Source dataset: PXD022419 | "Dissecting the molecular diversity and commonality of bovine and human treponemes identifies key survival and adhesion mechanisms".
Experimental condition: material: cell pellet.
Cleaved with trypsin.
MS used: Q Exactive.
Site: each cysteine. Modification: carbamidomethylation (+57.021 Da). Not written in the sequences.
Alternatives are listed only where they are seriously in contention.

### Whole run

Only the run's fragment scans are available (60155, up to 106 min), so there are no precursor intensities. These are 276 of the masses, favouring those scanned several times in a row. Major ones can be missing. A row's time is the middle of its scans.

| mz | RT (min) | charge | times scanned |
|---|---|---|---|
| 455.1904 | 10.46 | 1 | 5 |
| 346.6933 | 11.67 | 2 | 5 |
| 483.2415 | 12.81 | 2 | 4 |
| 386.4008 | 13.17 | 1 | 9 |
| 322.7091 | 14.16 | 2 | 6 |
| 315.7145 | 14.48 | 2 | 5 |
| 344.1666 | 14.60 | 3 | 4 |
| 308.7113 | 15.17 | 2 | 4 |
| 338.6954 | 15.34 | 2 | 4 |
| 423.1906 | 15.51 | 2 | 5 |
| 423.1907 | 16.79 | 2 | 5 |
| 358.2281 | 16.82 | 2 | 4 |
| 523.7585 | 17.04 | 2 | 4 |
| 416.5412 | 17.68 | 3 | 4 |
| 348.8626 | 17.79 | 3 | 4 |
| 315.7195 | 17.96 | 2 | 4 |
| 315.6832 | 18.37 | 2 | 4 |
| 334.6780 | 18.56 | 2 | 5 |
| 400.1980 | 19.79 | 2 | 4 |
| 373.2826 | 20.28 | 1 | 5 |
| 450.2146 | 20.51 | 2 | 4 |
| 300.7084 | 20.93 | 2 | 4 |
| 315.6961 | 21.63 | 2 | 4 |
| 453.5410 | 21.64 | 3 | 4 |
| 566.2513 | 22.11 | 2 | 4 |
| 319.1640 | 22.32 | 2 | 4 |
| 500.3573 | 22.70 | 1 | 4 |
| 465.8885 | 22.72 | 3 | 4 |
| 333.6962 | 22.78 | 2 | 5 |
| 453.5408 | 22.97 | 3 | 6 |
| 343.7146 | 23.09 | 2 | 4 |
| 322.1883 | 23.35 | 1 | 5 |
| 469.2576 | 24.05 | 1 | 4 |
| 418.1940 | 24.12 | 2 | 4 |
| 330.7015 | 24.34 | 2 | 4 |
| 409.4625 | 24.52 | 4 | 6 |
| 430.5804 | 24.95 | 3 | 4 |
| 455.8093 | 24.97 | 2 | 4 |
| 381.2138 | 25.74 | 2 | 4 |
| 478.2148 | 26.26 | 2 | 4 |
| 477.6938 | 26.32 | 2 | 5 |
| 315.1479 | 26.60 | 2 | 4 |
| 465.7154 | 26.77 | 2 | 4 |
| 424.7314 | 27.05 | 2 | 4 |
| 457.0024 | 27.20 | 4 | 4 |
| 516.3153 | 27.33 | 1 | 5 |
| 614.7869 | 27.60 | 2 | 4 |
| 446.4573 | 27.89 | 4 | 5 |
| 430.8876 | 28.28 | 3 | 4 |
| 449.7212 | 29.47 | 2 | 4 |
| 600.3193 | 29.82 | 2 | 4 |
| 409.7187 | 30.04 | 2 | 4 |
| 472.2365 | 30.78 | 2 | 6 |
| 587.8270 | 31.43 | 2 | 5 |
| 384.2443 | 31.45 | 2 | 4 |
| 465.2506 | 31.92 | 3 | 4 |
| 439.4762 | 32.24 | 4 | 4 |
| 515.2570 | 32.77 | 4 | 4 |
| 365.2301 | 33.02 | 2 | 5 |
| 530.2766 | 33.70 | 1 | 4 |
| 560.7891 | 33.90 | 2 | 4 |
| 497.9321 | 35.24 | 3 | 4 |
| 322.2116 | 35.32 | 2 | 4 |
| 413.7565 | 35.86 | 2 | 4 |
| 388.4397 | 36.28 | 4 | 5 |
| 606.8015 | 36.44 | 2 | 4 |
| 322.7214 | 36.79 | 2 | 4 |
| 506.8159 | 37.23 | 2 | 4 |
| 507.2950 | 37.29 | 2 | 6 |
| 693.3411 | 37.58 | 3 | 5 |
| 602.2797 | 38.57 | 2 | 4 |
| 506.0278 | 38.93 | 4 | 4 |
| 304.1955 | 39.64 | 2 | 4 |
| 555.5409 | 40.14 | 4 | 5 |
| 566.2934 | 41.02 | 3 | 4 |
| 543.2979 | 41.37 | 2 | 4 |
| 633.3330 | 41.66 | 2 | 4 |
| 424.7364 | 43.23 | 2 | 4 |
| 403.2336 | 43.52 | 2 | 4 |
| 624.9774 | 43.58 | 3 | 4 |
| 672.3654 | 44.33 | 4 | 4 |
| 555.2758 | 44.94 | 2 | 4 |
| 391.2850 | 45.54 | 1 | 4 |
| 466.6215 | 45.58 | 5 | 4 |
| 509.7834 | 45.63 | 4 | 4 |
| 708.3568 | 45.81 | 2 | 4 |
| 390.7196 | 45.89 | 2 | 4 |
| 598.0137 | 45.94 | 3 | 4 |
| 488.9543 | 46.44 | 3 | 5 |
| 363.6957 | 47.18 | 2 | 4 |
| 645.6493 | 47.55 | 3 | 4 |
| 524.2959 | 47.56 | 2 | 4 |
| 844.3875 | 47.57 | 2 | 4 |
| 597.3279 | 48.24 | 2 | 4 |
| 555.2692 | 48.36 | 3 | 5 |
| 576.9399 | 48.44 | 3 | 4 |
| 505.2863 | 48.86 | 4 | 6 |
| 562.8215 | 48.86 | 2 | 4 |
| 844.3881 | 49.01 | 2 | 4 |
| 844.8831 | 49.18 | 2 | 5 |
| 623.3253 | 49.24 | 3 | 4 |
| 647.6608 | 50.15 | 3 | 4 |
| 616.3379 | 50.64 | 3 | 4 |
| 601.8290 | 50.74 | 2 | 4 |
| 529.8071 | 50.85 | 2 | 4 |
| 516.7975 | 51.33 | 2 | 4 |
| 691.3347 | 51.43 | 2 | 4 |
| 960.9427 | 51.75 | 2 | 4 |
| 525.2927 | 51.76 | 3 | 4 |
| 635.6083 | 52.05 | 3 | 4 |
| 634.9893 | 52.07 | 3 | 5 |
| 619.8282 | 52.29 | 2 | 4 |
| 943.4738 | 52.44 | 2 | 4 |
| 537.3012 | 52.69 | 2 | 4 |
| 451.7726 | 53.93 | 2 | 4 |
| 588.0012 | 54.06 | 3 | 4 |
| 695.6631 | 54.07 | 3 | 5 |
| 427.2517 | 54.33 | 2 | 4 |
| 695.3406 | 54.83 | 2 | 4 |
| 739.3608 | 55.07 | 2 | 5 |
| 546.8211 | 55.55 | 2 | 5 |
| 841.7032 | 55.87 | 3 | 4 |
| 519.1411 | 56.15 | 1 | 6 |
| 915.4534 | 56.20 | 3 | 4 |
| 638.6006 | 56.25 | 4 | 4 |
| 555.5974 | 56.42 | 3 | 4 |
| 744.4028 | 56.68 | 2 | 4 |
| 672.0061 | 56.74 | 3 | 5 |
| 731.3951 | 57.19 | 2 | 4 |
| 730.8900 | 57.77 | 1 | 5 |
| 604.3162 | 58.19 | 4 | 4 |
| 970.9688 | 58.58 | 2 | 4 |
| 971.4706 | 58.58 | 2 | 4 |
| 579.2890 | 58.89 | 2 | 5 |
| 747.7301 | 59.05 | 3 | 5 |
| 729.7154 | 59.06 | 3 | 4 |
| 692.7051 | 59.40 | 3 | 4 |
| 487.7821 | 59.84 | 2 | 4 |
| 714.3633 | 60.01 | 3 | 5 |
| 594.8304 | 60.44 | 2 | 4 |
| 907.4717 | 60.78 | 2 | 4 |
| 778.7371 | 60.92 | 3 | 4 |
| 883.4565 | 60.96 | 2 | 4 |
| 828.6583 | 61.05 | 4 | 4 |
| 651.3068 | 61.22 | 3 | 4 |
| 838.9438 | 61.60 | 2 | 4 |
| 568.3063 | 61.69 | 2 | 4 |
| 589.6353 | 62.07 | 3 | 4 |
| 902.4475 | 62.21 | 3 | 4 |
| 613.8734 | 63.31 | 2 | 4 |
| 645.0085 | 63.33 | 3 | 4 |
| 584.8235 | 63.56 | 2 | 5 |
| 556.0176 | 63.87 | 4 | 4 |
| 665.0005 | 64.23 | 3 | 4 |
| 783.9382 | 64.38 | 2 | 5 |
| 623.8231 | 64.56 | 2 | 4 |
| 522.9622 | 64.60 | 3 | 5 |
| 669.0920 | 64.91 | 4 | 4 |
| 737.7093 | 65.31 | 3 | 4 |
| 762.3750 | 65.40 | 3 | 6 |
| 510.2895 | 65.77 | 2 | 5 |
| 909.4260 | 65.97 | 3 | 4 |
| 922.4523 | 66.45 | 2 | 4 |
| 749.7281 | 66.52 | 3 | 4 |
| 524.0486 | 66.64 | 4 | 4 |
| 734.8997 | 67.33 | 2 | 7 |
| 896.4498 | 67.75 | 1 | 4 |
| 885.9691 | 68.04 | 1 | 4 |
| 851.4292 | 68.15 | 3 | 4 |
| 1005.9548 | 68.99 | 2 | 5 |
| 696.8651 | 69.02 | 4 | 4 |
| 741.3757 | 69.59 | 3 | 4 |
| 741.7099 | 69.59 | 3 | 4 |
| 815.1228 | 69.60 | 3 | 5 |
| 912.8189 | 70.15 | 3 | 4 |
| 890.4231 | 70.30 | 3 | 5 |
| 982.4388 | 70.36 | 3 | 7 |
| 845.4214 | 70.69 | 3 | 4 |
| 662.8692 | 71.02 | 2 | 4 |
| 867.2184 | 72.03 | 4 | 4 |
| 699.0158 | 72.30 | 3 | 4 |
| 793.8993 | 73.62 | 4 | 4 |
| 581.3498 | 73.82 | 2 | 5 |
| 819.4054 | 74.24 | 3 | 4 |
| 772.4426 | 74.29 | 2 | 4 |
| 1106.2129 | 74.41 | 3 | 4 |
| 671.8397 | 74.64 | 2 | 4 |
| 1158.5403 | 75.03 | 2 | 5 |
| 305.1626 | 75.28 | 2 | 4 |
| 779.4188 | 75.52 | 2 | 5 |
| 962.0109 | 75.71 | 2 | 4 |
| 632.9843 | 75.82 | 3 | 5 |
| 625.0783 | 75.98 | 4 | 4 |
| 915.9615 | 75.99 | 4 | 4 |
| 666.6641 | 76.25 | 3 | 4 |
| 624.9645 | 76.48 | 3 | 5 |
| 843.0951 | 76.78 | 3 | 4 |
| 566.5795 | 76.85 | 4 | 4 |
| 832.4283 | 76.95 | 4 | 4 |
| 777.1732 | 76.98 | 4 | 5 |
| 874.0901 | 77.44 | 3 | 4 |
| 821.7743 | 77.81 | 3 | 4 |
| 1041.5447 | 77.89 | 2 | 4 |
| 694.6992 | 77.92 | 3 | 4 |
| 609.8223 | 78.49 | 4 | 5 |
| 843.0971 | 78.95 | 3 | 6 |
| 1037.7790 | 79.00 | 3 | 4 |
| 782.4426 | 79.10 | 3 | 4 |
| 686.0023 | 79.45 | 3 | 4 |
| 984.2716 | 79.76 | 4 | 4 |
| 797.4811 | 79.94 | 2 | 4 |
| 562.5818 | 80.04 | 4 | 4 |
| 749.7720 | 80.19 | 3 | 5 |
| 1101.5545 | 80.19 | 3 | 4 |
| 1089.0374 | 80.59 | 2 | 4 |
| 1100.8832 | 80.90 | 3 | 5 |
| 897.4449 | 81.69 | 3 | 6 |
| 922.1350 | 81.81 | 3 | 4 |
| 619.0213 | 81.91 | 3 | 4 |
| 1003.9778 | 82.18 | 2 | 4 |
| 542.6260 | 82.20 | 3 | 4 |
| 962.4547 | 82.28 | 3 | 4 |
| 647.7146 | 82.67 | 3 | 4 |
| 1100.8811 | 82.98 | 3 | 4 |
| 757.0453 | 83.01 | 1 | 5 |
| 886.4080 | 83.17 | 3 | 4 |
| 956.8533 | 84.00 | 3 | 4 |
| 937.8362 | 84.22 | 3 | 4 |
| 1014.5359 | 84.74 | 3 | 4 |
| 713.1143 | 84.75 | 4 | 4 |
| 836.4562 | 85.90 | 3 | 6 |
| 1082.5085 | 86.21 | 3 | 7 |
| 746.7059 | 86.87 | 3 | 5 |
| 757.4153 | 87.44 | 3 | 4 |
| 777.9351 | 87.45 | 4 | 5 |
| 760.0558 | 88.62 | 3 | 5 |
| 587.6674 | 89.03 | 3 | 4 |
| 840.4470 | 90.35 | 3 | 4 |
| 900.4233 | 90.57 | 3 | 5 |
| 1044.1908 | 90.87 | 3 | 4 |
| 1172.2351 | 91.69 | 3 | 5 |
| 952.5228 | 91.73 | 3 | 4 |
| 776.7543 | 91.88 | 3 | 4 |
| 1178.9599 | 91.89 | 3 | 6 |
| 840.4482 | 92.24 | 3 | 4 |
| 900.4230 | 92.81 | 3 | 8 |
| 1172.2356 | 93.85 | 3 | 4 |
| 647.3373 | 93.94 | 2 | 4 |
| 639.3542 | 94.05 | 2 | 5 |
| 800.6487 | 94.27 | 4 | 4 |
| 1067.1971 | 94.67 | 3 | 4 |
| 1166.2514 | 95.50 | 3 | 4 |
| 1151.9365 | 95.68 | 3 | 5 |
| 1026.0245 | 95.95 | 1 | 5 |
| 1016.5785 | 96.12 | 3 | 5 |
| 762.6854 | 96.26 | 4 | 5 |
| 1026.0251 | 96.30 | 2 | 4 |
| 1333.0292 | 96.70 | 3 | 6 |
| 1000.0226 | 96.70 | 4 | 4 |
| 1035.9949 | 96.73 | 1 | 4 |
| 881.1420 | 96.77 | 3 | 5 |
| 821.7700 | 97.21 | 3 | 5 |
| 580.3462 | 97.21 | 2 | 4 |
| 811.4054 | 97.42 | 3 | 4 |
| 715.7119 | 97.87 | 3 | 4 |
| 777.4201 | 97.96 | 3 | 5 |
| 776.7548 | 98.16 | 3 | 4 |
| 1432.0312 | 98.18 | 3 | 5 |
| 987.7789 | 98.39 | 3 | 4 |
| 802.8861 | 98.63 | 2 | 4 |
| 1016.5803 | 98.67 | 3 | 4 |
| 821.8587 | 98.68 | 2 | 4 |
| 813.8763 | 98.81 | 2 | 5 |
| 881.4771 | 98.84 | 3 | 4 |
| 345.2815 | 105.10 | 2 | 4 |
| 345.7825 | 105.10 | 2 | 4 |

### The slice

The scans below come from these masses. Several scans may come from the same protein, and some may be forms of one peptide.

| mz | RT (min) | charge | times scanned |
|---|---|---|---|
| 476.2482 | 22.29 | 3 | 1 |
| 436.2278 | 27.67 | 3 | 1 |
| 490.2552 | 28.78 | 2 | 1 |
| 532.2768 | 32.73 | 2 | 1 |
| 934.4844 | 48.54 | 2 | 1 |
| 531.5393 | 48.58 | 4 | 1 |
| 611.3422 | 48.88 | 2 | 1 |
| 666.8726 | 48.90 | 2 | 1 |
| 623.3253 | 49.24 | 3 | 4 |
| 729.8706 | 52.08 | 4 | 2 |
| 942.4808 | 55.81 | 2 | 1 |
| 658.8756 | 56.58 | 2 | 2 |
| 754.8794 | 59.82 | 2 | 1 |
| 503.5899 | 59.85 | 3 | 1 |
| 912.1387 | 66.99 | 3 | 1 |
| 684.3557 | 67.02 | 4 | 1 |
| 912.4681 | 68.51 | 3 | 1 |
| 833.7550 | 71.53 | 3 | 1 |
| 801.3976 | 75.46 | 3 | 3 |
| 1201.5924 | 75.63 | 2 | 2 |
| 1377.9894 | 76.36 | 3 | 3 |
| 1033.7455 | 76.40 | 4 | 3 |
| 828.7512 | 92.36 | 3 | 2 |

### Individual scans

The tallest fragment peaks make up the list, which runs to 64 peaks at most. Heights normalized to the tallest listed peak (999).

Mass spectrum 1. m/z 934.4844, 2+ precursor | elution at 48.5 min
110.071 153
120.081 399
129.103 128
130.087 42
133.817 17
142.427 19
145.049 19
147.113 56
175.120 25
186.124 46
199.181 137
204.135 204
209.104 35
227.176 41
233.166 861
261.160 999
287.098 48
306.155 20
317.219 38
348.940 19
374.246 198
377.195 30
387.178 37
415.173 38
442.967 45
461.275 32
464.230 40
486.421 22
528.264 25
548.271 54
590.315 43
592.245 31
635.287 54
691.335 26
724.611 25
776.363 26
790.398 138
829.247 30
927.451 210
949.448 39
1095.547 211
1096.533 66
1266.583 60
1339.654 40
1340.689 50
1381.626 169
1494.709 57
Top candidate: FIIIDGNPAHAEEGSLGK
Match probability: 99%
From: BMP family ABC transporter substrate-binding protein (FUT82_12460, A0AAE6M7N3, Treponema phagedenis)
Assigned peaks:
- 110.07: immonium H
- 120.08: immonium F
- 129.10: y1-H2O
- 130.09: y1-NH3
- 147.11: y1
- 186.12: y2-H2O
- 199.18: int II-CO
- 204.14: y2
- 209.10: int AH
- 227.18: int II
- 233.17: a2
- 261.16: b2
- 287.10: int DGN
- 306.16: int PAH
- 317.22: y3
- 374.25: b3
- 377.20: int PAHA
- 461.28: y5
- 464.23: y9++
- 548.27: y11++
- 590.32: y6
- 776.36: b15++
- 790.40: y8
- 927.45: y9
- 1095.55: y11
- 1381.63: y14
- 1494.71: y15

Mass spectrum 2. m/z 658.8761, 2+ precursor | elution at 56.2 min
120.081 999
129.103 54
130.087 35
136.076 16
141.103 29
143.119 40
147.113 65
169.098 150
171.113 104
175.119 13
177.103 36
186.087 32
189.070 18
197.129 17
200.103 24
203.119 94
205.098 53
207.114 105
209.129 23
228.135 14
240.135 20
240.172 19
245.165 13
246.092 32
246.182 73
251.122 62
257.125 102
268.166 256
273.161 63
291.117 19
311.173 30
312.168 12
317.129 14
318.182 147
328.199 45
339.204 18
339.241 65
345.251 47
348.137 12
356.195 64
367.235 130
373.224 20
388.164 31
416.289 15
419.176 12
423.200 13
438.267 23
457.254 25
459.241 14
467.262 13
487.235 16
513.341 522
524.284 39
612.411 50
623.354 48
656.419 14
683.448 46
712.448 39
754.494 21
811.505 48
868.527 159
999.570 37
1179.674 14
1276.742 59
Top candidate: LGFMGGAAVPAVVK
Match probability: 99%
From: BMP family ABC transporter substrate-binding protein (FUT82_12460, A0AAE6M7N3, Treponema phagedenis)
Assigned peaks:
- 120.08: immonium F
- 129.10: y1-H2O
- 130.09: y1-NH3
- 141.10: int PA-CO
- 143.12: a2
- 147.11: y1
- 169.10: int PA
- 171.11: b2
- 177.10: int GF-CO
- 186.09: int GGA
- 189.07: int MG
- 197.13: int VP
- 200.10: int GAA
- 205.10: int GF
- 246.09: int MGG
- 246.18: y2
- 257.13: int GGAA
- 268.17: int AVP
- 317.13: int MGGA
- 318.18: b3
- 339.20: int AAVP
- 345.25: y3
- 367.24: int VPAV
- 416.29: y4
- 513.34: y5
- 612.41: y6
- 683.45: y7
- 811.51: y9
- 868.53: y10
- 999.57: y11

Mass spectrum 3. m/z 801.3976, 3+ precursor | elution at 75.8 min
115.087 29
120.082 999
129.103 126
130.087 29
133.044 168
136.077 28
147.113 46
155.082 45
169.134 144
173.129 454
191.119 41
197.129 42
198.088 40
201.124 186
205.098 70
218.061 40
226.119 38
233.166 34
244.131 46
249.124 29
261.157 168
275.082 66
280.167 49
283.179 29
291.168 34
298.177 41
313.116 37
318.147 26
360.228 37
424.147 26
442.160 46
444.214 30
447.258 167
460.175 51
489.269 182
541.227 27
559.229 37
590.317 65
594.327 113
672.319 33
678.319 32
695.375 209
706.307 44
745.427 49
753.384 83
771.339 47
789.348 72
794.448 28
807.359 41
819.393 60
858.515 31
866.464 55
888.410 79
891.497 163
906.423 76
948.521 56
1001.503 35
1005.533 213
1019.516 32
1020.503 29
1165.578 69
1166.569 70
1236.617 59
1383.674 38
Top candidate: SLFDGGTEVIFACGGPVTFSVNK
Match probability: 99%
From: BMP family ABC transporter substrate-binding protein (FUT82_12460, A0AAE6M7N3, Treponema phagedenis)
Assigned peaks:
- 120.08: immonium F
- 129.10: y1-H2O
- 130.09: y1-NH3
- 133.04: immonium C(cam)
- 147.11: y1
- 155.08: int GP
- 169.13: int PV-CO
- 173.13: a2
- 197.13: int PV
- 201.12: b2
- 218.06: int CG
- 244.13: y2-NH3
- 249.12: int TF
- 261.16: y2
- 275.08: int CGG
- 280.17: int PVT-H2O
- 298.18: int PVT
- 360.23: y3
- 447.26: y4
- 594.33: y5
- 678.32: b7
- 695.38: y6
- 789.35: b8-H2O
- 794.45: y7
- 807.36: b8
- 888.41: b9-H2O
- 891.50: y8
- 906.42: b9
- 948.52: y9
- 1001.50: b10-H2O
- 1005.53: y10
- 1019.52: b10
- 1165.58: y11
- 1166.57: b11
- 1236.62: y12
- 1383.67: y13
Further peaks fit a co-eluting peptide: KLEQFVICSLDGFLYTPTGSK, charge 3, m/z 801.75; its peaks: y3 291.17, y5 489.27, y6 590.32, b6 745.43, y7 753.38, b7 858.52, y8 866.46

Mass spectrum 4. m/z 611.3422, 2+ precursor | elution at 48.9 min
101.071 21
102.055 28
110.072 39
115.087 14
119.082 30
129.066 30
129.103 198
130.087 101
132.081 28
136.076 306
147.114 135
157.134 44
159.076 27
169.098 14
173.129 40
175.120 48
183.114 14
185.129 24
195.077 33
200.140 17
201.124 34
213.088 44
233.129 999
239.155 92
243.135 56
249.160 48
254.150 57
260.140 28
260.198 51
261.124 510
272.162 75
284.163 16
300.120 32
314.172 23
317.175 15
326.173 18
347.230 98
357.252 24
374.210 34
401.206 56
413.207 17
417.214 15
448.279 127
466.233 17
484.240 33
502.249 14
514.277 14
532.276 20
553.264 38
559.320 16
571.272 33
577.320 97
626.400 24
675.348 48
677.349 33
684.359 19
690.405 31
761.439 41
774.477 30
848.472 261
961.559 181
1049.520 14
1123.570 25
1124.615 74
Top candidate: PYISAIETSIK
Match probability: 99%
From: BMP family ABC transporter substrate-binding protein (FUT82_12460, A0AAE6M7N3, Treponema phagedenis)
Assigned peaks:
- 102.06: immonium E
- 129.10: y1-H2O
- 130.09: y1-NH3
- 136.08: immonium Y
- 147.11: y1
- 157.13: int AI-CO
- 159.08: int SA
- 173.13: int IS-CO
- 183.11: int IS-H2O
- 185.13: int AI
- 201.12: int IS
- 233.13: a2
- 243.14: int IE
- 254.15: int ISA-H2O
- 260.20: y2
- 261.12: b2
- 272.16: int ISA
- 314.17: int AIE
- 347.23: y3
- 374.21: b3
- 401.21: int SAIE
- 448.28: y4
- 532.28: b5
- 559.32: y5-H2O
- 577.32: y5
- 690.41: y6
- 761.44: y7
- 848.47: y8
- 961.56: y9
- 1124.62: y10

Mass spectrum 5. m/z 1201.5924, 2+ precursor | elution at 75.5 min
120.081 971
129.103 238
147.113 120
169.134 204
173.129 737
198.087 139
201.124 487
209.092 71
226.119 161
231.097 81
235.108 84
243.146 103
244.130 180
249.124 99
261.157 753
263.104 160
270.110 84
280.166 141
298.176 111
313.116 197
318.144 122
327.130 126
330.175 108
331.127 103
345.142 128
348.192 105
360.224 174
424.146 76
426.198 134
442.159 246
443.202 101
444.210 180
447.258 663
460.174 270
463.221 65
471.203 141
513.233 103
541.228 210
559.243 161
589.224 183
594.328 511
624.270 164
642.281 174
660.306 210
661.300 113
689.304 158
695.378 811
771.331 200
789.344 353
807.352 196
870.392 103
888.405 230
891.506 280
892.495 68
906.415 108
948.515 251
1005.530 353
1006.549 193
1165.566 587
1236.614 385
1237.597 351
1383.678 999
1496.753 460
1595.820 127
The same neutral mass as scan 3, in a different charge state and at about the same time. The peaks in common include scan 3's y5, y6, y8, y9, y10, y11, y12 and y13.
Top candidate: SLFDGGTEVIFACGGPVTFSVNK
Match probability: 99%
From: BMP family ABC transporter substrate-binding protein (FUT82_12460, A0AAE6M7N3, Treponema phagedenis)
Assigned peaks:
- 120.08: immonium F
- 129.10: y1-H2O
- 147.11: y1
- 173.13: a2
- 201.12: b2
- 231.10: int TE
- 235.11: int FS
- 243.15: y2-H2O
- 244.13: y2-NH3
- 249.12: int TF
- 261.16: y2
- 263.10: int FD
- 280.17: int PVT-H2O
- 298.18: int PVT
- 331.13: int DGGT
- 345.14: int GGTE
- 348.19: b3
- 360.22: y3
- 447.26: y4
- 463.22: b4
- 559.24: b6-H2O
- 594.33: y5
- 660.31: b7-H2O
- 695.38: y6
- 789.34: b8-H2O
- 807.35: b8
- 888.41: b9-H2O
- 891.51: y8
- 906.42: b9
- 948.52: y9
- 1005.53: y10
- 1165.57: y11
- 1236.61: y12
- 1237.60: b12
- 1383.68: y13
- 1496.75: y14
- 1595.82: y15

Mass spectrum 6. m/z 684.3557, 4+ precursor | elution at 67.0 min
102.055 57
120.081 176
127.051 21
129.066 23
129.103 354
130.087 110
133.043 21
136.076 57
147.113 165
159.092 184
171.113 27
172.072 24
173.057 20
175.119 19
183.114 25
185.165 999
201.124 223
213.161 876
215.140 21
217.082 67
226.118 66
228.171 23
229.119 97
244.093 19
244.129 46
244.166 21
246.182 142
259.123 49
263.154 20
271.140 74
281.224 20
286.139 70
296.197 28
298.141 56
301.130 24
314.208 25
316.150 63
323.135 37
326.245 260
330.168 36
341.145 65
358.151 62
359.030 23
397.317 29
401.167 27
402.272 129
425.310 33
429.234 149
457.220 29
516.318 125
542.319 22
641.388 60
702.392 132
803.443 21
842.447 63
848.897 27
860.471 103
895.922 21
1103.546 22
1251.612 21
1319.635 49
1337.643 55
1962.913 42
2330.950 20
Top candidate: IVLVTDIGDIDDKSFNEGTWNGVVK
Match probability: 99%
From: BMP family ABC transporter substrate-binding protein (FUT82_12460, A0AAE6M7N3, Treponema phagedenis)
Assigned peaks:
- 102.06: immonium E
- 120.08: immonium F
- 129.10: y1-H2O
- 130.09: y1-NH3
- 147.11: y1
- 159.09: immonium W
- 171.11: int IG
- 172.07: int NG
- 173.06: int GD
- 183.11: int VT-H2O
- 185.17: a2
- 201.12: int VT
- 213.16: b2
- 217.08: int TD
- 228.17: y2-H2O
- 229.12: int DI
- 244.09: int NE
- 244.13: int DK
- 246.18: y2
- 271.14: int NGV
- 286.14: int DIG
- 296.20: int LVT-H2O
- 298.14: int VTD-H2O
- 301.13: int WN
- 314.21: int LVT
- 316.15: int VTD
- 326.25: b3
- 330.17: int TDI
- 358.15: int WNG
- 397.32: a4
- 401.17: int DIGD
- 402.27: y4
- 425.31: b4
- 429.23: int LVTD
- 457.22: int WNGV
- 516.32: y5
- 641.39: b6
- 702.39: y6
- 803.44: y7
- 842.45: y8-H2O
- 860.47: y8
- 1103.55: y10
- 1319.64: y12-H2O
- 1337.64: y12
- 1962.91: y18-H2O

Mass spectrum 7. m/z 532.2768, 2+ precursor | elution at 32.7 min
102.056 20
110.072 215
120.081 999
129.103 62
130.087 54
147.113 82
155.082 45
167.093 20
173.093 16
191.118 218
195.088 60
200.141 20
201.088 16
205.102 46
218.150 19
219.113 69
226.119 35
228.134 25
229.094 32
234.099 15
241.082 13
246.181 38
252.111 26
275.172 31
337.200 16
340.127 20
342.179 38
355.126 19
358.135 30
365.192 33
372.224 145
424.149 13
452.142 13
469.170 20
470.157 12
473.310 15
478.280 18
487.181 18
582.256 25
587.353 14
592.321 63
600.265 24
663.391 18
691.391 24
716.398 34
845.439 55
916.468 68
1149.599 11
Top candidate: FAEENNLVK
Match probability: 99%
From: BMP family ABC transporter substrate-binding protein (FUT82_12460, A0AAE6M7N3, Treponema phagedenis)
Assigned peaks:
- 102.06: immonium E
- 120.08: immonium F
- 129.10: y1-H2O
- 130.09: y1-NH3
- 147.11: y1
- 173.09: int AE-CO
- 191.12: a2
- 200.14: int NL-CO
- 201.09: int AE
- 219.11: b2
- 228.13: int NL
- 229.09: int NN
- 246.18: y2
- 340.13: int ENN-H2O
- 342.18: int NNL
- 358.14: int ENN
- 473.31: y4
- 487.18: int EENN
- 587.35: y5
- 716.40: y6
- 845.44: y7
- 916.47: y8
Further peaks fit a co-eluting peptide: HGGLLNVPGAK, charge 2, m/z 531.81; its peaks: b2 195.09, y2 218.15, b3 252.11, y3 275.17, b4 365.19, y4 372.22, b5 478.28, b6 592.32, b7 691.39

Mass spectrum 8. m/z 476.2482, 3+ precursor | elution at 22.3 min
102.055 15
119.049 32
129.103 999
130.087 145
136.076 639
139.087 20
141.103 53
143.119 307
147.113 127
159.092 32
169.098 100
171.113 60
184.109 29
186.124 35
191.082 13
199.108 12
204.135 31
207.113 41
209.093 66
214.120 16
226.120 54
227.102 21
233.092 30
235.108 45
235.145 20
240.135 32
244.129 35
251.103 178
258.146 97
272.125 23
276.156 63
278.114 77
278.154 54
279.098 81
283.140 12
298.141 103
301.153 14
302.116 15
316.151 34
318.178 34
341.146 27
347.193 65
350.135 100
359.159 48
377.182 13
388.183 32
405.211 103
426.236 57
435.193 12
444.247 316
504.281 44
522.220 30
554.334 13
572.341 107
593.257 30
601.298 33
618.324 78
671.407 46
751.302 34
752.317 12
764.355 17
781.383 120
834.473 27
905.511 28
Top candidate: DKDYAYVKPAEK
Match probability: 99%
From: BMP family ABC transporter substrate-binding protein (FUT82_12460, A0AAE6M7N3, Treponema phagedenis)
Assigned peaks:
- 102.06: immonium E
- 129.10: y1-H2O
- 130.09: y1-NH3
- 136.08: immonium Y
- 147.11: y1
- 226.12: b2-H2O
- 227.10: b2-NH3
- 244.13: b2
- 258.15: y2-H2O
- 276.16: y2
- 298.14: int PAE
- 341.15: b3-H2O
- 347.19: y3
- 350.14: int DYA
- 359.16: b3
- 426.24: y4-H2O
- 444.25: y4
- 522.22: b4
- 554.33: y5-H2O
- 572.34: y5
- 593.26: b5
- 671.41: y6
- 834.47: y7
- 905.51: y8

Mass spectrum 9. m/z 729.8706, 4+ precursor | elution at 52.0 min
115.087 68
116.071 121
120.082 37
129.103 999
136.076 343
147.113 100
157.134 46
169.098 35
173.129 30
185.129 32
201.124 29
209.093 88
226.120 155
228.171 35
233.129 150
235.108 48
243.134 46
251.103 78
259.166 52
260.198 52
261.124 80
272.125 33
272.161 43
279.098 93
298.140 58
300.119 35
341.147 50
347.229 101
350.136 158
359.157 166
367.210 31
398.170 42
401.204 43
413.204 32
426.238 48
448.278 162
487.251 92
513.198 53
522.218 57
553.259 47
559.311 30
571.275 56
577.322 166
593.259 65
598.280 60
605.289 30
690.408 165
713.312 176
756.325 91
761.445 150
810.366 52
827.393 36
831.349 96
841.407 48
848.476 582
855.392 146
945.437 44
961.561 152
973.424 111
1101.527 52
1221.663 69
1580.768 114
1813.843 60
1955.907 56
Against scan 8, the neutral mass is about 1489.73 Da heavier. The peaks in common include that scan's b3, b4, b5 and y1.
Top candidate: DKDYAYVKPAEKGDDPYISAIETSIK
Match probability: 99%
From: BMP family ABC transporter substrate-binding protein (FUT82_12460, A0AAE6M7N3, Treponema phagedenis)
Assigned peaks:
- 129.10: y1-H2O
- 136.08: immonium Y
- 147.11: y1
- 157.13: int AI-CO
- 169.10: int PA
- 173.13: int IS-CO
- 185.13: int AI
- 201.12: int IS
- 226.12: b2-H2O
- 228.17: int VK
- 233.13: int PY-CO
- 235.11: int YA
- 243.13: int IE
- 251.10: int DY-CO
- 260.20: y2
- 261.12: int PY
- 272.16: int ISA
- 279.10: int DY
- 298.14: int PAE
- 341.15: b3-H2O
- 347.23: y3
- 350.14: int DYA
- 359.16: b3
- 398.17: int YAY
- 401.20: int SAIE
- 426.24: int KPAE
- 448.28: y4
- 513.20: int DYAY
- 522.22: b4
- 559.31: y5-H2O
- 577.32: y5
- 593.26: b5
- 598.28: b16+++
- 690.41: y6
- 756.33: b6
- 761.45: y7
- 827.39: a7
- 848.48: y8
- 855.39: b7
- 961.56: y9
- 1580.77: b14
- 1955.91: b17

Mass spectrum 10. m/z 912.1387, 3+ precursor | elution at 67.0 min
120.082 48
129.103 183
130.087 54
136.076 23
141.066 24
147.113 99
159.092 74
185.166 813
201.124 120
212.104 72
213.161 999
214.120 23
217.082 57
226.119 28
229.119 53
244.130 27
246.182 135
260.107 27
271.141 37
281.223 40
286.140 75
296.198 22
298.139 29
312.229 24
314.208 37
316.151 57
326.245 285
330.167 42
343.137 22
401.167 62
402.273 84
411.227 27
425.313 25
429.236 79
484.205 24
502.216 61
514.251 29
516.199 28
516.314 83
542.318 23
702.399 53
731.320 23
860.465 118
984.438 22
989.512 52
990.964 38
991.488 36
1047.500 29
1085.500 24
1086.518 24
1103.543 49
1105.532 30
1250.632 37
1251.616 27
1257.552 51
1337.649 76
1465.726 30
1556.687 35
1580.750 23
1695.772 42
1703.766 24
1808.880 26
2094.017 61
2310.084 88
The same neutral mass as scan 6, in a different charge state and at about the same time. The peaks in common include that scan's y1, y2, y4, y5, y6, y8, y10 and y12.
Top candidate: IVLVTDIGDIDDKSFNEGTWNGVVK
Match probability: 99%
From: BMP family ABC transporter substrate-binding protein (FUT82_12460, A0AAE6M7N3, Treponema phagedenis)
Assigned peaks:
- 120.08: immonium F
- 129.10: y1-H2O
- 130.09: y1-NH3
- 147.11: y1
- 159.09: immonium W
- 185.17: a2
- 201.12: int VT
- 213.16: b2
- 217.08: int TD
- 229.12: int DI
- 244.13: int DK
- 246.18: y2
- 271.14: int NGV
- 286.14: int DIG
- 296.20: int LVT-H2O
- 298.14: int VTD-H2O
- 312.23: int VLV
- 314.21: int LVT
- 316.15: int VTD
- 326.25: b3
- 330.17: int TDI
- 401.17: int DIGD
- 402.27: y4
- 425.31: b4
- 429.24: int LVTD
- 516.31: y5
- 702.40: y6
- 860.47: y8
- 989.51: y9
- 990.96: y18++
- 1047.50: y19++
- 1086.52: y10-NH3
- 1103.54: y10
- 1250.63: y11
- 1337.65: y12
- 1465.73: y13
- 1580.75: y14
- 1695.77: y15
- 1808.88: y16
- 2094.02: y19
- 2310.08: y21

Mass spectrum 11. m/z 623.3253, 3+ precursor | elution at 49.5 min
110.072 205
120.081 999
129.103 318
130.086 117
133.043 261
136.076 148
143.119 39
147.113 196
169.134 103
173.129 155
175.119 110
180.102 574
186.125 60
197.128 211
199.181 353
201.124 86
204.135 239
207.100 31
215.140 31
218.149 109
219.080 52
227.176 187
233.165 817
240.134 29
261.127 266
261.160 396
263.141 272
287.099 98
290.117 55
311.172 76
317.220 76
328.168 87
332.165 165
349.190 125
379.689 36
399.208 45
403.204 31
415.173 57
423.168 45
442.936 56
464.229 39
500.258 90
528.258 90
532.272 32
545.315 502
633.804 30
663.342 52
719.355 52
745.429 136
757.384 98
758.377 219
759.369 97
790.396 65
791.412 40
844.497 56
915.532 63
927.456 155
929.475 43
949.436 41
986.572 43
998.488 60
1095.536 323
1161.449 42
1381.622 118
Same neutral mass as scan 1, at another charge. The peaks in common include that scan's y1, y2, y3, y8, y9, y9++, y11 and y14.
Top candidate: FIIIDGNPAHAEEGSLGK
Match probability: 99%
From: BMP family ABC transporter substrate-binding protein (FUT82_12460, A0AAE6M7N3, Treponema phagedenis)
Assigned peaks:
- 110.07: immonium H
- 120.08: immonium F
- 129.10: y1-H2O
- 130.09: y1-NH3
- 147.11: y1
- 186.13: y2-H2O
- 204.14: y2
- 233.17: a2
- 261.16: b2
- 287.10: int DGN
- 317.22: y3
- 464.23: y9++
- 633.80: y13++
- 719.36: y7
- 790.40: y8
- 927.46: y9
- 998.49: y10
- 1095.54: y11
- 1381.62: y14
Further peaks fit a co-eluting peptide: IM[+15.9949]AAVSIPVMAK, charge 2, m/z 623.85; its peaks: y2 218.15, b2 261.13, b3 332.17, y3 349.19, y5 545.32, y7 745.43, y8 844.50, y9 915.53, y10 986.57

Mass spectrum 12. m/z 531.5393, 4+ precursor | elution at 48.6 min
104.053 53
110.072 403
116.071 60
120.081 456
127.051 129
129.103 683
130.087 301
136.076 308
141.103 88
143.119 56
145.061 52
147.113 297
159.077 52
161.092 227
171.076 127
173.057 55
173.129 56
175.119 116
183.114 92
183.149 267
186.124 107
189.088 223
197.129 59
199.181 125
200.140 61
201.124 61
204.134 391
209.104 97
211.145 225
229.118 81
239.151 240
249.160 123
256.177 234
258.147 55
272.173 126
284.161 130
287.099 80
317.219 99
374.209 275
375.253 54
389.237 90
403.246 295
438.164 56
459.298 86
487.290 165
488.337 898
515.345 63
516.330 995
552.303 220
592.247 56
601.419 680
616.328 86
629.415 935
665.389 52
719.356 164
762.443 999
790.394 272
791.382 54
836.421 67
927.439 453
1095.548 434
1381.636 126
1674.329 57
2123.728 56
Relative to scan 1, this peptide measures about 255.17 Da heavier. Shared peaks include scan 1's y1, y2, y3, y8, y11 and y14. Moved by the same mass: that scan's b2 to 516.33 (b4 here), b3 to 629.42 (b5 here).
Top candidate: VRFIIIDGNPAHAEEGSLGK
Match probability: 99%
From: BMP family ABC transporter substrate-binding protein (FUT82_12460, A0AAE6M7N3, Treponema phagedenis)
Assigned peaks:
- 110.07: immonium H
- 120.08: immonium F
- 127.05: int GS-H2O
- 129.10: y1-H2O
- 130.09: y1-NH3
- 145.06: int GS
- 147.11: y1
- 173.06: int DG
- 173.13: int SL-CO
- 183.11: int SL-H2O
- 186.12: y2-H2O
- 201.12: int SL
- 204.13: y2
- 209.10: int AH
- 229.12: int ID
- 239.15: b2-NH3
- 256.18: b2
- 258.15: int GSL
- 287.10: int DGN
- 317.22: y3
- 375.25: a3
- 403.25: b3
- 488.34: a4
- 516.33: b4
- 601.42: a5
- 629.42: b5
- 719.36: y7
- 790.39: y8
- 1095.55: y11
- 1381.64: y14
Further peaks fit a co-eluting peptide: TSLPIYLEK, charge 2, m/z 532.31; its peaks: b2 189.09, y3 389.24, y4 552.30, y5 665.39, y6 762.44

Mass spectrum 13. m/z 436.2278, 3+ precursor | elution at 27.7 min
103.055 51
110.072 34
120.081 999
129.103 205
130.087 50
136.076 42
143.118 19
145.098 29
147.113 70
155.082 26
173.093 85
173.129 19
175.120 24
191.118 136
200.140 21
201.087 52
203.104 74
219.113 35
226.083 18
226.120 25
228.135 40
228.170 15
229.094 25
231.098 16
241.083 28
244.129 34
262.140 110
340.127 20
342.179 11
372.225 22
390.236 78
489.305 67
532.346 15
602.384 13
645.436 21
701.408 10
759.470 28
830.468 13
Against scan 7, this peptide measures about 243.12 Da heavier. The peaks in common include scan 7's b2 and y1. Moved by the same mass: scan 7's y2 to 489.31 (y4 here), y5 to 830.47 (y7 here).
Top candidate: FAEENNLVKDK
Match probability: 99%
From: BMP family ABC transporter substrate-binding protein (FUT82_12460, A0AAE6M7N3, Treponema phagedenis)
Assigned peaks:
- 120.08: immonium F
- 129.10: y1-H2O
- 130.09: y1-NH3
- 147.11: y1
- 173.09: int AE-CO
- 191.12: a2
- 200.14: int NL-CO
- 201.09: int AE
- 219.11: b2
- 228.14: int NL
- 228.17: int VK
- 229.09: int NN
- 244.13: y2-H2O
- 262.14: y2
- 342.18: int NNL
- 372.23: y3-H2O
- 390.24: y3
- 489.31: y4
- 602.38: y5
- 830.47: y7

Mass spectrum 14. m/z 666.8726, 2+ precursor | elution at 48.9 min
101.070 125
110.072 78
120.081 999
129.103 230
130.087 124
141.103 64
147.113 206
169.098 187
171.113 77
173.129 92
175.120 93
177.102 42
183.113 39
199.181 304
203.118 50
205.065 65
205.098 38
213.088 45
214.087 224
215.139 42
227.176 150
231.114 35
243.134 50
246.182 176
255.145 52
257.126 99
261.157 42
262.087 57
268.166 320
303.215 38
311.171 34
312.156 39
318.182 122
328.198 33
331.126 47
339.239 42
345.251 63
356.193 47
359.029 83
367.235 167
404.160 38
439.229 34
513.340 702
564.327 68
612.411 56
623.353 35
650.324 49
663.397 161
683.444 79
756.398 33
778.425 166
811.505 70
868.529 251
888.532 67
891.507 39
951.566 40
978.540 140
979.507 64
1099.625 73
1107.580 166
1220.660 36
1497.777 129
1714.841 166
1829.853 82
Relative to scan 2, the neutral mass is about 15.99 Da heavier. Shared peaks include that scan's y1, y2, y3, y5, y6, y7, y9 and y10.
Top candidate: LGFM[+15.9949]GGAAVPAVVK
Match probability: 99%
From: BMP family ABC transporter substrate-binding protein (FUT82_12460, A0AAE6M7N3, Treponema phagedenis)
Assigned peaks:
- 120.08: immonium F
- 129.10: y1-H2O
- 130.09: y1-NH3
- 147.11: y1
- 171.11: b2
- 246.18: y2
- 257.13: int GGAA
- 262.09: int M[+15.9949]GG
- 268.17: int AVP
- 318.18: b3
- 345.25: y3
- 367.24: int VPAV
- 513.34: y5
- 612.41: y6
- 683.44: y7
- 811.51: y9
- 868.53: y10
- 951.57: y11-CH4SO
Further peaks fit a co-eluting peptide: ILESIDVFNRK, charge 2, m/z 667.38; its peaks: b2 227.18, y2 303.22, y4 564.33, y5 663.40, y6 778.43, y7 891.51, y8 978.54, y9 1107.58, y10 1220.66

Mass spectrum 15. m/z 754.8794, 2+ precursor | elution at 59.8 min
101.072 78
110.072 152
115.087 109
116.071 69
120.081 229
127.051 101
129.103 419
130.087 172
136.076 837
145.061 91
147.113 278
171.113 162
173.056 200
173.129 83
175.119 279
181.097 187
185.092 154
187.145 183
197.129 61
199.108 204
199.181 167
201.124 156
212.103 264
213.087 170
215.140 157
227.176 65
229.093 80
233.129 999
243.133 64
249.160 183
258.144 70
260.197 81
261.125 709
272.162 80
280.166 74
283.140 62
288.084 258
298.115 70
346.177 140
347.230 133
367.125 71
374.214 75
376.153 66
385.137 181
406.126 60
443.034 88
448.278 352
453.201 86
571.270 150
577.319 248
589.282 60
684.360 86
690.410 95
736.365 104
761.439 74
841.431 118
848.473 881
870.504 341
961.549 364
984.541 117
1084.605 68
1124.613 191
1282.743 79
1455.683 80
Relative to scan 4, this peptide measures about 287.07 Da heavier. The peaks in common include that scan's y3, y4, y5, y6, y7, y8, y9 and y10.
Top candidate: GDDPYISAIETSIK
Match probability: 99%
From: BMP family ABC transporter substrate-binding protein (FUT82_12460, A0AAE6M7N3, Treponema phagedenis)
Assigned peaks:
- 129.10: y1-H2O
- 130.09: y1-NH3
- 136.08: immonium Y
- 145.06: a2
- 147.11: y1
- 173.06: b2
- 260.20: y2
- 272.16: int ISA
- 288.08: b3
- 347.23: y3
- 367.13: b4-H2O
- 376.15: int DPY
- 385.14: b4
- 448.28: y4
- 577.32: y5
- 690.41: y6
- 761.44: y7
- 848.47: y8
- 961.55: y9
- 1124.61: y10

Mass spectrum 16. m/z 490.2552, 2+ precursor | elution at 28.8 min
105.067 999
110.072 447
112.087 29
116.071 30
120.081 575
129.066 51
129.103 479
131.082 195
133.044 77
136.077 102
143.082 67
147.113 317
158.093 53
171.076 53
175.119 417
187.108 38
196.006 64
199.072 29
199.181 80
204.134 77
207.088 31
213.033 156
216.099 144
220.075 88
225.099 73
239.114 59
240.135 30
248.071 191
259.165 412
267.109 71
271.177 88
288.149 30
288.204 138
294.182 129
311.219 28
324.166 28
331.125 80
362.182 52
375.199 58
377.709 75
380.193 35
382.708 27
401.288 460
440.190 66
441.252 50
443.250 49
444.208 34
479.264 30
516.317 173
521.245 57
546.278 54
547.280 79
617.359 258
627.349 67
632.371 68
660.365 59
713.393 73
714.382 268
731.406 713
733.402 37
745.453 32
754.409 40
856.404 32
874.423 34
Top candidate: NTHSVFFK
Match probability: 98%
From: BMP family ABC transporter substrate-binding protein (FUT82_12460, A0AAE6M7N3, Treponema phagedenis)
Assigned peaks:
- 110.07: immonium H
- 120.08: immonium F
- 129.10: y1-H2O
- 147.11: y1
- 199.07: b2-NH3
- 216.10: b2
- 294.18: y2
- 324.17: int HSV
- 382.71: y6++
- 440.19: b4
- 441.25: y3
- 521.25: b5-H2O
- 627.35: y5

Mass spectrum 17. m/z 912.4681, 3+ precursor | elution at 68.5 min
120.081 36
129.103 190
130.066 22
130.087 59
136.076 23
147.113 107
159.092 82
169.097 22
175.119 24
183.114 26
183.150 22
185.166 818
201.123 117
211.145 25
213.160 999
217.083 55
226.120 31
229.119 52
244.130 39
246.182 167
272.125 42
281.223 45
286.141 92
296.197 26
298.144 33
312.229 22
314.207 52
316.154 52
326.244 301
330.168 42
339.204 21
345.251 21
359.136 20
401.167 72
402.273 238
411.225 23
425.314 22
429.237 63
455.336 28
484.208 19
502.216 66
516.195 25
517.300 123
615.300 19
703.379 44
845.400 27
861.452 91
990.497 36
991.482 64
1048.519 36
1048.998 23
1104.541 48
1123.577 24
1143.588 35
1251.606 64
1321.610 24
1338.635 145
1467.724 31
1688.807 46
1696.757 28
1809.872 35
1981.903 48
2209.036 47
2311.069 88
Relative to scan 10, the neutral mass is about 0.99 Da heavier. The peaks in common include that scan's b2, b3, b4, y1, y2 and y4. Moved by the same mass: scan 10's y5 to 517.30, y6 to 703.38, y8 to 861.45, y9 to 990.50, y10 to 1104.54.
Top candidate: IVLVTDIGDIDDKSFNEGTWN[+0.9840]GVVK
Match probability: 99%
From: BMP family ABC transporter substrate-binding protein (FUT82_12460, A0AAE6M7N3, Treponema phagedenis)
Assigned peaks:
- 120.08: immonium F
- 129.10: y1-H2O
- 130.09: y1-NH3
- 147.11: y1
- 159.09: immonium W
- 183.11: int VT-H2O
- 185.17: a2
- 201.12: int VT
- 213.16: b2
- 217.08: int TD
- 229.12: int DI
- 244.13: int DK
- 246.18: y2
- 272.13: int N[+0.9840]GV
- 286.14: int DIG
- 296.20: int LVT-H2O
- 312.23: int VLV
- 314.21: int LVT
- 316.15: int VTD
- 326.24: b3
- 330.17: int TDI
- 345.25: y3
- 359.14: int WN[+0.9840]G
- 401.17: int DIGD
- 402.27: y4
- 425.31: b4
- 429.24: int LVTD
- 517.30: y5
- 703.38: y6
- 861.45: y8
- 990.50: y9
- 1104.54: y10
- 1251.61: y11
- 1321.61: y12-NH3
- 1338.64: y12
- 1809.87: y16
- 1981.90: y18
- 2311.07: y21

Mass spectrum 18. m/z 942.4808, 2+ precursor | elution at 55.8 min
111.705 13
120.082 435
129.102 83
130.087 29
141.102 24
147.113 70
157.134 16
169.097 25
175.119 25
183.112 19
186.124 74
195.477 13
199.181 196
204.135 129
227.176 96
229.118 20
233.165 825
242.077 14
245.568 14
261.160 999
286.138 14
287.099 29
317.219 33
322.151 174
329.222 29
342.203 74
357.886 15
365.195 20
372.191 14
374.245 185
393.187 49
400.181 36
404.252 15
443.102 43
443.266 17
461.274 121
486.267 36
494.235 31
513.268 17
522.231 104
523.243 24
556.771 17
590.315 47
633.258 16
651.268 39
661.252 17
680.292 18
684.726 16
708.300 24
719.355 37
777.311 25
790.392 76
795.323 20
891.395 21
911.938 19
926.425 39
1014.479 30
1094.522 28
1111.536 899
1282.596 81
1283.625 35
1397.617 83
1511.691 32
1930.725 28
Relative to scan 1, this peptide measures about 15.99 Da heavier. The peaks in common include that scan's b2, b3, y1, y2, y3, y5, y6 and y8. Moved by the same mass: scan 1's y11 to 1111.54, y14 to 1397.62.
Top candidate: FIIIDGNPAH[+15.9949]AEEGSLGK
Match probability: 75%
Not ruled out: anything else, 25%
From: BMP family ABC transporter substrate-binding protein (FUT82_12460, A0AAE6M7N3, Treponema phagedenis), if the peptide is right
Assigned peaks:
- 120.08: immonium F
- 129.10: y1-H2O
- 130.09: y1-NH3
- 141.10: int PA-CO
- 147.11: y1
- 169.10: int PA
- 186.12: y2-H2O
- 199.18: int II-CO
- 204.14: y2
- 227.18: int II
- 229.12: int ID
- 233.17: a2
- 261.16: b2
- 286.14: int IDG
- 287.10: int DGN
- 317.22: y3
- 322.15: int PAH[+15.9949]
- 342.20: int IID
- 374.25: b3
- 393.19: int PAH[+15.9949]A
- 400.18: int IDGN
- 404.25: y4
- 443.27: y5-H2O
- 461.27: y5
- 522.23: int PAH[+15.9949]AE
- 590.32: y6
- 719.36: y7
- 790.39: y8
- 926.43: y9-NH3
- 1014.48: y10
- 1094.52: y11-NH3
- 1111.54: y11
- 1282.60: y13
- 1397.62: y14

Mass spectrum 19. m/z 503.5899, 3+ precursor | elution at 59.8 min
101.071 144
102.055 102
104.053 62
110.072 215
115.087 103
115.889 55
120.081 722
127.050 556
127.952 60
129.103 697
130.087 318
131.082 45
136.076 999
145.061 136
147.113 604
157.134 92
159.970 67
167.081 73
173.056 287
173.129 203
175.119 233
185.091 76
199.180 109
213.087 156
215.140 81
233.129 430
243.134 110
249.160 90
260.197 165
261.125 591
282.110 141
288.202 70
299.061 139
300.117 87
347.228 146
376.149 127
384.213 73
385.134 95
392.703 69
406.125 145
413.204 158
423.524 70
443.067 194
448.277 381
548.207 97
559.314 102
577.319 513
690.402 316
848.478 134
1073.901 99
The same neutral mass as scan 15, in a different charge state and at about the same time. The peaks in common include that scan's b4, y1, y2, y3, y4, y5, y6 and y8.
Top candidate: GDDPYISAIETSIK
Match probability: 99%
From: BMP family ABC transporter substrate-binding protein (FUT82_12460, A0AAE6M7N3, Treponema phagedenis)
Assigned peaks:
- 102.06: immonium E
- 129.10: y1-H2O
- 130.09: y1-NH3
- 136.08: immonium Y
- 145.06: a2
- 147.11: y1
- 173.06: b2
- 260.20: y2
- 347.23: y3
- 376.15: int DPY
- 385.13: b4
- 448.28: y4
- 559.31: y5-H2O
- 577.32: y5
- 690.40: y6
- 848.48: y8

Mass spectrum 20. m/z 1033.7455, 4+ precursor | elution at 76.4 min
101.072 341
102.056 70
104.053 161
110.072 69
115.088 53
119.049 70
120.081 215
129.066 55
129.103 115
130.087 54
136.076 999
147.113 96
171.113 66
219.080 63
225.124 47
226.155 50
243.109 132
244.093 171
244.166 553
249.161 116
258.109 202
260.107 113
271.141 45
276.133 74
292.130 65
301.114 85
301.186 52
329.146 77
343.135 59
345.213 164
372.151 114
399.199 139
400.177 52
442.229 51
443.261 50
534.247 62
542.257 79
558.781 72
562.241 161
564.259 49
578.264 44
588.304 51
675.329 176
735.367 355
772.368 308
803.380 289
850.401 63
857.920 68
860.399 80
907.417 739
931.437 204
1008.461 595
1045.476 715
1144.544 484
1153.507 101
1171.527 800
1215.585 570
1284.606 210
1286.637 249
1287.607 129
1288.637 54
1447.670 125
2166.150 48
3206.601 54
Top candidate: FGHGYIQGANVAAQELGLAGNEIDMQYLYTGDFQDTPK
Match probability: 99%
From: BMP family ABC transporter substrate-binding protein (FUT82_12460, A0AAE6M7N3, Treponema phagedenis)
Assigned peaks:
- 101.07: immonium Q
- 102.06: immonium E
- 104.05: immonium M
- 110.07: immonium H
- 120.08: immonium F
- 129.07: int GA
- 129.10: y1-H2O
- 130.09: y1-NH3
- 136.08: immonium Y
- 147.11: y1
- 171.11: int VA
- 226.16: y2-H2O
- 243.11: int GAN
- 244.09: int NE
- 244.17: y2
- 258.11: int QE
- 260.11: int MQ
- 271.14: int AAQ
- 276.13: int FQ
- 292.13: int QY
- 301.11: int GNE
- 329.15: int AQE
- 345.21: y3
- 372.15: int AGNE
- 442.23: y4-H2O
- 534.25: a5
- 562.24: b5
- 564.26: b11-NH3++
- 588.30: y5
- 675.33: b6
- 735.37: y6
- 772.37: b15++
- 803.38: b7
- 850.40: y7
- 860.40: b8
- 907.42: y8
- 931.44: b9
- 1008.46: y9
- 1045.48: b10
- 1144.54: b11
- 1153.51: y20++
- 1171.53: y10
- 1215.59: b12
- 1284.61: y11
- 1286.64: b13
- 1447.67: y12

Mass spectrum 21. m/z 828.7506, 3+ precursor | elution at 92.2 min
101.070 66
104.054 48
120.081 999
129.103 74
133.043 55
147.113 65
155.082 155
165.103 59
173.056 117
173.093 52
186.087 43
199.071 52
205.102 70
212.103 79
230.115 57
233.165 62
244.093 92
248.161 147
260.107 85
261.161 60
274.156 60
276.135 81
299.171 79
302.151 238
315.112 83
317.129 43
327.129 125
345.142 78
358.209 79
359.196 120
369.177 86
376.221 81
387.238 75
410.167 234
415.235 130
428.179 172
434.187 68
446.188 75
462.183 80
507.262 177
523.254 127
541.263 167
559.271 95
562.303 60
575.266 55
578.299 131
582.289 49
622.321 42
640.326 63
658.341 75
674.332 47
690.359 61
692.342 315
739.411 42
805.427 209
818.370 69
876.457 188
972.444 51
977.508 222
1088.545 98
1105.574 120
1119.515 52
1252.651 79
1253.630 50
Top candidate: N[+0.9840]GATTIVCPGFLFQTAINAMQTK
Match probability: 99%
From: BMP family ABC transporter substrate-binding protein (FUT82_12460, A0AAE6M7N3, Treponema phagedenis)
Assigned peaks:
- 101.07: immonium Q
- 104.05: immonium M
- 120.08: immonium F
- 129.10: y1-H2O
- 133.04: immonium C(cam)
- 147.11: y1
- 155.08: int PG
- 173.06: b2
- 173.09: int AT
- 186.09: int NA
- 212.10: int QT-H2O
- 230.12: int QT
- 233.17: int FL-CO
- 244.09: b3
- 248.16: y2
- 260.11: int VC
- 261.16: int FL
- 276.14: int FQ
- 299.17: int AIN
- 302.15: int PGF
- 315.11: int CPG
- 317.13: int NAM
- 327.13: b4-H2O
- 345.14: b4
- 358.21: y3-H2O
- 359.20: y3-NH3
- 376.22: y3
- 415.24: int PGFL
- 428.18: b5-H2O
- 446.19: b5
- 462.18: int CPGF
- 507.26: y4
- 541.26: b6-H2O
- 559.27: b6
- 562.30: int PGFLF
- 578.30: y5
- 640.33: b7-H2O
- 658.34: b7
- 674.33: y6-H2O
- 690.36: int PGFLFQ
- 692.34: y6
- 805.43: y7
- 818.37: b8
- 876.46: y8
- 972.44: b10
- 977.51: y9
- 1088.55: y10-NH3
- 1105.57: y10
- 1119.52: b11
- 1252.65: y11

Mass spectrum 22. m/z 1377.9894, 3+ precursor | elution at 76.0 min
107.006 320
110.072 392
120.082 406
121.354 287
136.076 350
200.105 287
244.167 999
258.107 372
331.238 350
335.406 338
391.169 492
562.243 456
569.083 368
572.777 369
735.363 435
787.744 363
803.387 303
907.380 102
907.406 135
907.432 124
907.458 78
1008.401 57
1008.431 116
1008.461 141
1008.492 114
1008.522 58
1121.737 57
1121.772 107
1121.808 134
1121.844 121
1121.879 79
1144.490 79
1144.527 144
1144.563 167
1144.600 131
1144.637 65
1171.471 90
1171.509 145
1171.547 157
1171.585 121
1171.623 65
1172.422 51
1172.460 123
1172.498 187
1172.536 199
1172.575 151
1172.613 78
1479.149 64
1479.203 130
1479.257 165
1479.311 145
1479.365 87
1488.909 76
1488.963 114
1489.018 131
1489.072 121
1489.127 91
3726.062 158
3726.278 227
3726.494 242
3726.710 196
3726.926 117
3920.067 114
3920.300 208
The same neutral mass as scan 20, at another charge and at about the same time. Shared peaks include scan 20's b5, b7, b11, y2, y6, y8, y9 and y10.
Top candidate: FGHGYIQGANVAAQELGLAGNEIDMQYLYTGDFQDTPK
Match probability: 60%
Not ruled out: anything else, 40%
From: BMP family ABC transporter substrate-binding protein (FUT82_12460, A0AAE6M7N3, Treponema phagedenis), if the peptide is right
Assigned peaks:
- 110.07: immonium H
- 120.08: immonium F
- 136.08: immonium Y
- 244.17: y2
- 562.24: b5
- 572.78: b11++
- 735.36: y6
- 803.39: b7
- 907.41: y8
- 1008.46: y9
- 1144.53: y20-H2O++
- 1144.56: b11
- 1171.51: y10

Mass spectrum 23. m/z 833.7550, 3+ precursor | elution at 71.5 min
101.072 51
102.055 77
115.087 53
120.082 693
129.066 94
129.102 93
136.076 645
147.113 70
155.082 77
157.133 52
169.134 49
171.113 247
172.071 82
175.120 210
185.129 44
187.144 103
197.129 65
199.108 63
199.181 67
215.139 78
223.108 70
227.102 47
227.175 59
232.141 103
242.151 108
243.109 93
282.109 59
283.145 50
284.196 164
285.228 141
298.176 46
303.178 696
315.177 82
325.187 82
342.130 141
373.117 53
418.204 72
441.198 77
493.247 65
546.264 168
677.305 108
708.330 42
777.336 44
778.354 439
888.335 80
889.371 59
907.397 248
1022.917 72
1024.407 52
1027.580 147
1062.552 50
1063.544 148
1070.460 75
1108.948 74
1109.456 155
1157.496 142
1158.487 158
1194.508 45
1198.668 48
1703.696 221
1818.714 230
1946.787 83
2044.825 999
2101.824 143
Top candidate: NGATTIVCPGFLFQTAINAM[+15.9949]QTK
Match probability: 60%
Not ruled out: anything else, 40%
From: BMP family ABC transporter substrate-binding protein (FUT82_12460, A0AAE6M7N3, Treponema phagedenis), if the peptide is right
Assigned peaks:
- 101.07: immonium Q
- 120.08: immonium F
- 129.10: y1-H2O
- 147.11: y1
- 172.07: b2
- 243.11: b3
- 708.33: y6

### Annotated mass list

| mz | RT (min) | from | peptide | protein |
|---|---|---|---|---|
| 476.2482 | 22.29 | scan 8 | DKDYAYVKPAEK | BMP family ABC transporter substrate-binding protein (A0AAE6M7N3) |
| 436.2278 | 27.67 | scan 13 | FAEENNLVKDK | BMP family ABC transporter substrate-binding protein (A0AAE6M7N3) |
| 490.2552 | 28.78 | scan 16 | NTHSVFFK | BMP family ABC transporter substrate-binding protein (A0AAE6M7N3) |
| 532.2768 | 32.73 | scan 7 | FAEENNLVK | BMP family ABC transporter substrate-binding protein (A0AAE6M7N3) |
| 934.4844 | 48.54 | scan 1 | FIIIDGNPAHAEEGSLGK | BMP family ABC transporter substrate-binding protein (A0AAE6M7N3) |
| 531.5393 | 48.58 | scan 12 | VRFIIIDGNPAHAEEGSLGK | BMP family ABC transporter substrate-binding protein (A0AAE6M7N3) |
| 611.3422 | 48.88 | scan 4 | PYISAIETSIK | BMP family ABC transporter substrate-binding protein (A0AAE6M7N3) |
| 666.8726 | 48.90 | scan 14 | LGFM[+15.9949]GGAAVPAVVK | BMP family ABC transporter substrate-binding protein (A0AAE6M7N3) |
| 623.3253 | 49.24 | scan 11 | FIIIDGNPAHAEEGSLGK | BMP family ABC transporter substrate-binding protein (A0AAE6M7N3) |
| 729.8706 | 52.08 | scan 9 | DKDYAYVKPAEKGDDPYISAIETSIK | BMP family ABC transporter substrate-binding protein (A0AAE6M7N3) |
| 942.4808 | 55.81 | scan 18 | FIIIDGNPAH[+15.9949]AEEGSLGK (uncertain) | BMP family ABC transporter substrate-binding protein (A0AAE6M7N3), if the peptide is right |
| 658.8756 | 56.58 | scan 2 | LGFMGGAAVPAVVK | BMP family ABC transporter substrate-binding protein (A0AAE6M7N3) |
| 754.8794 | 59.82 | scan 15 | GDDPYISAIETSIK | BMP family ABC transporter substrate-binding protein (A0AAE6M7N3) |
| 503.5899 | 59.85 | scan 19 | GDDPYISAIETSIK | BMP family ABC transporter substrate-binding protein (A0AAE6M7N3) |
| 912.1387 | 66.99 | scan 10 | IVLVTDIGDIDDKSFNEGTWNGVVK | BMP family ABC transporter substrate-binding protein (A0AAE6M7N3) |
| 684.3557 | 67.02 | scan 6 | IVLVTDIGDIDDKSFNEGTWNGVVK | BMP family ABC transporter substrate-binding protein (A0AAE6M7N3) |
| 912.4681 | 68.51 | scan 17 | IVLVTDIGDIDDKSFNEGTWN[+0.9840]GVVK | BMP family ABC transporter substrate-binding protein (A0AAE6M7N3) |
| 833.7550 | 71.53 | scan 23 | NGATTIVCPGFLFQTAINAM[+15.9949]QTK (uncertain) | BMP family ABC transporter substrate-binding protein (A0AAE6M7N3), if the peptide is right |
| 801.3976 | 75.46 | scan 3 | SLFDGGTEVIFACGGPVTFSVNK | BMP family ABC transporter substrate-binding protein (A0AAE6M7N3) |
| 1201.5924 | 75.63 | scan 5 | SLFDGGTEVIFACGGPVTFSVNK | BMP family ABC transporter substrate-binding protein (A0AAE6M7N3) |
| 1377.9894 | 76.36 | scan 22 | FGHGYIQGANVAAQELGLAGNEIDMQYLYTGDFQDTPK (uncertain) | BMP family ABC transporter substrate-binding protein (A0AAE6M7N3), if the peptide is right |
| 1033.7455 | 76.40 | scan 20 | FGHGYIQGANVAAQELGLAGNEIDMQYLYTGDFQDTPK | BMP family ABC transporter substrate-binding protein (A0AAE6M7N3) |
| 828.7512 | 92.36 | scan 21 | N[+0.9840]GATTIVCPGFLFQTAINAMQTK | BMP family ABC transporter substrate-binding protein (A0AAE6M7N3) |

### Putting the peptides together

- Scans 1, 2, 3, 4, 5, 6, 7, 8, 9, 10, 11, 12, 13, 14, 15, 16, 17, 19, 20 and 21: 14 peptides of BMP family ABC transporter substrate-binding protein (FUT82_12460, A0AAE6M7N3, Treponema phagedenis). These scans cover residues 35-117, 121-148, 168-219 and 226-248 of its 383 residues. Scans 18, 22 and 23 may belong here too.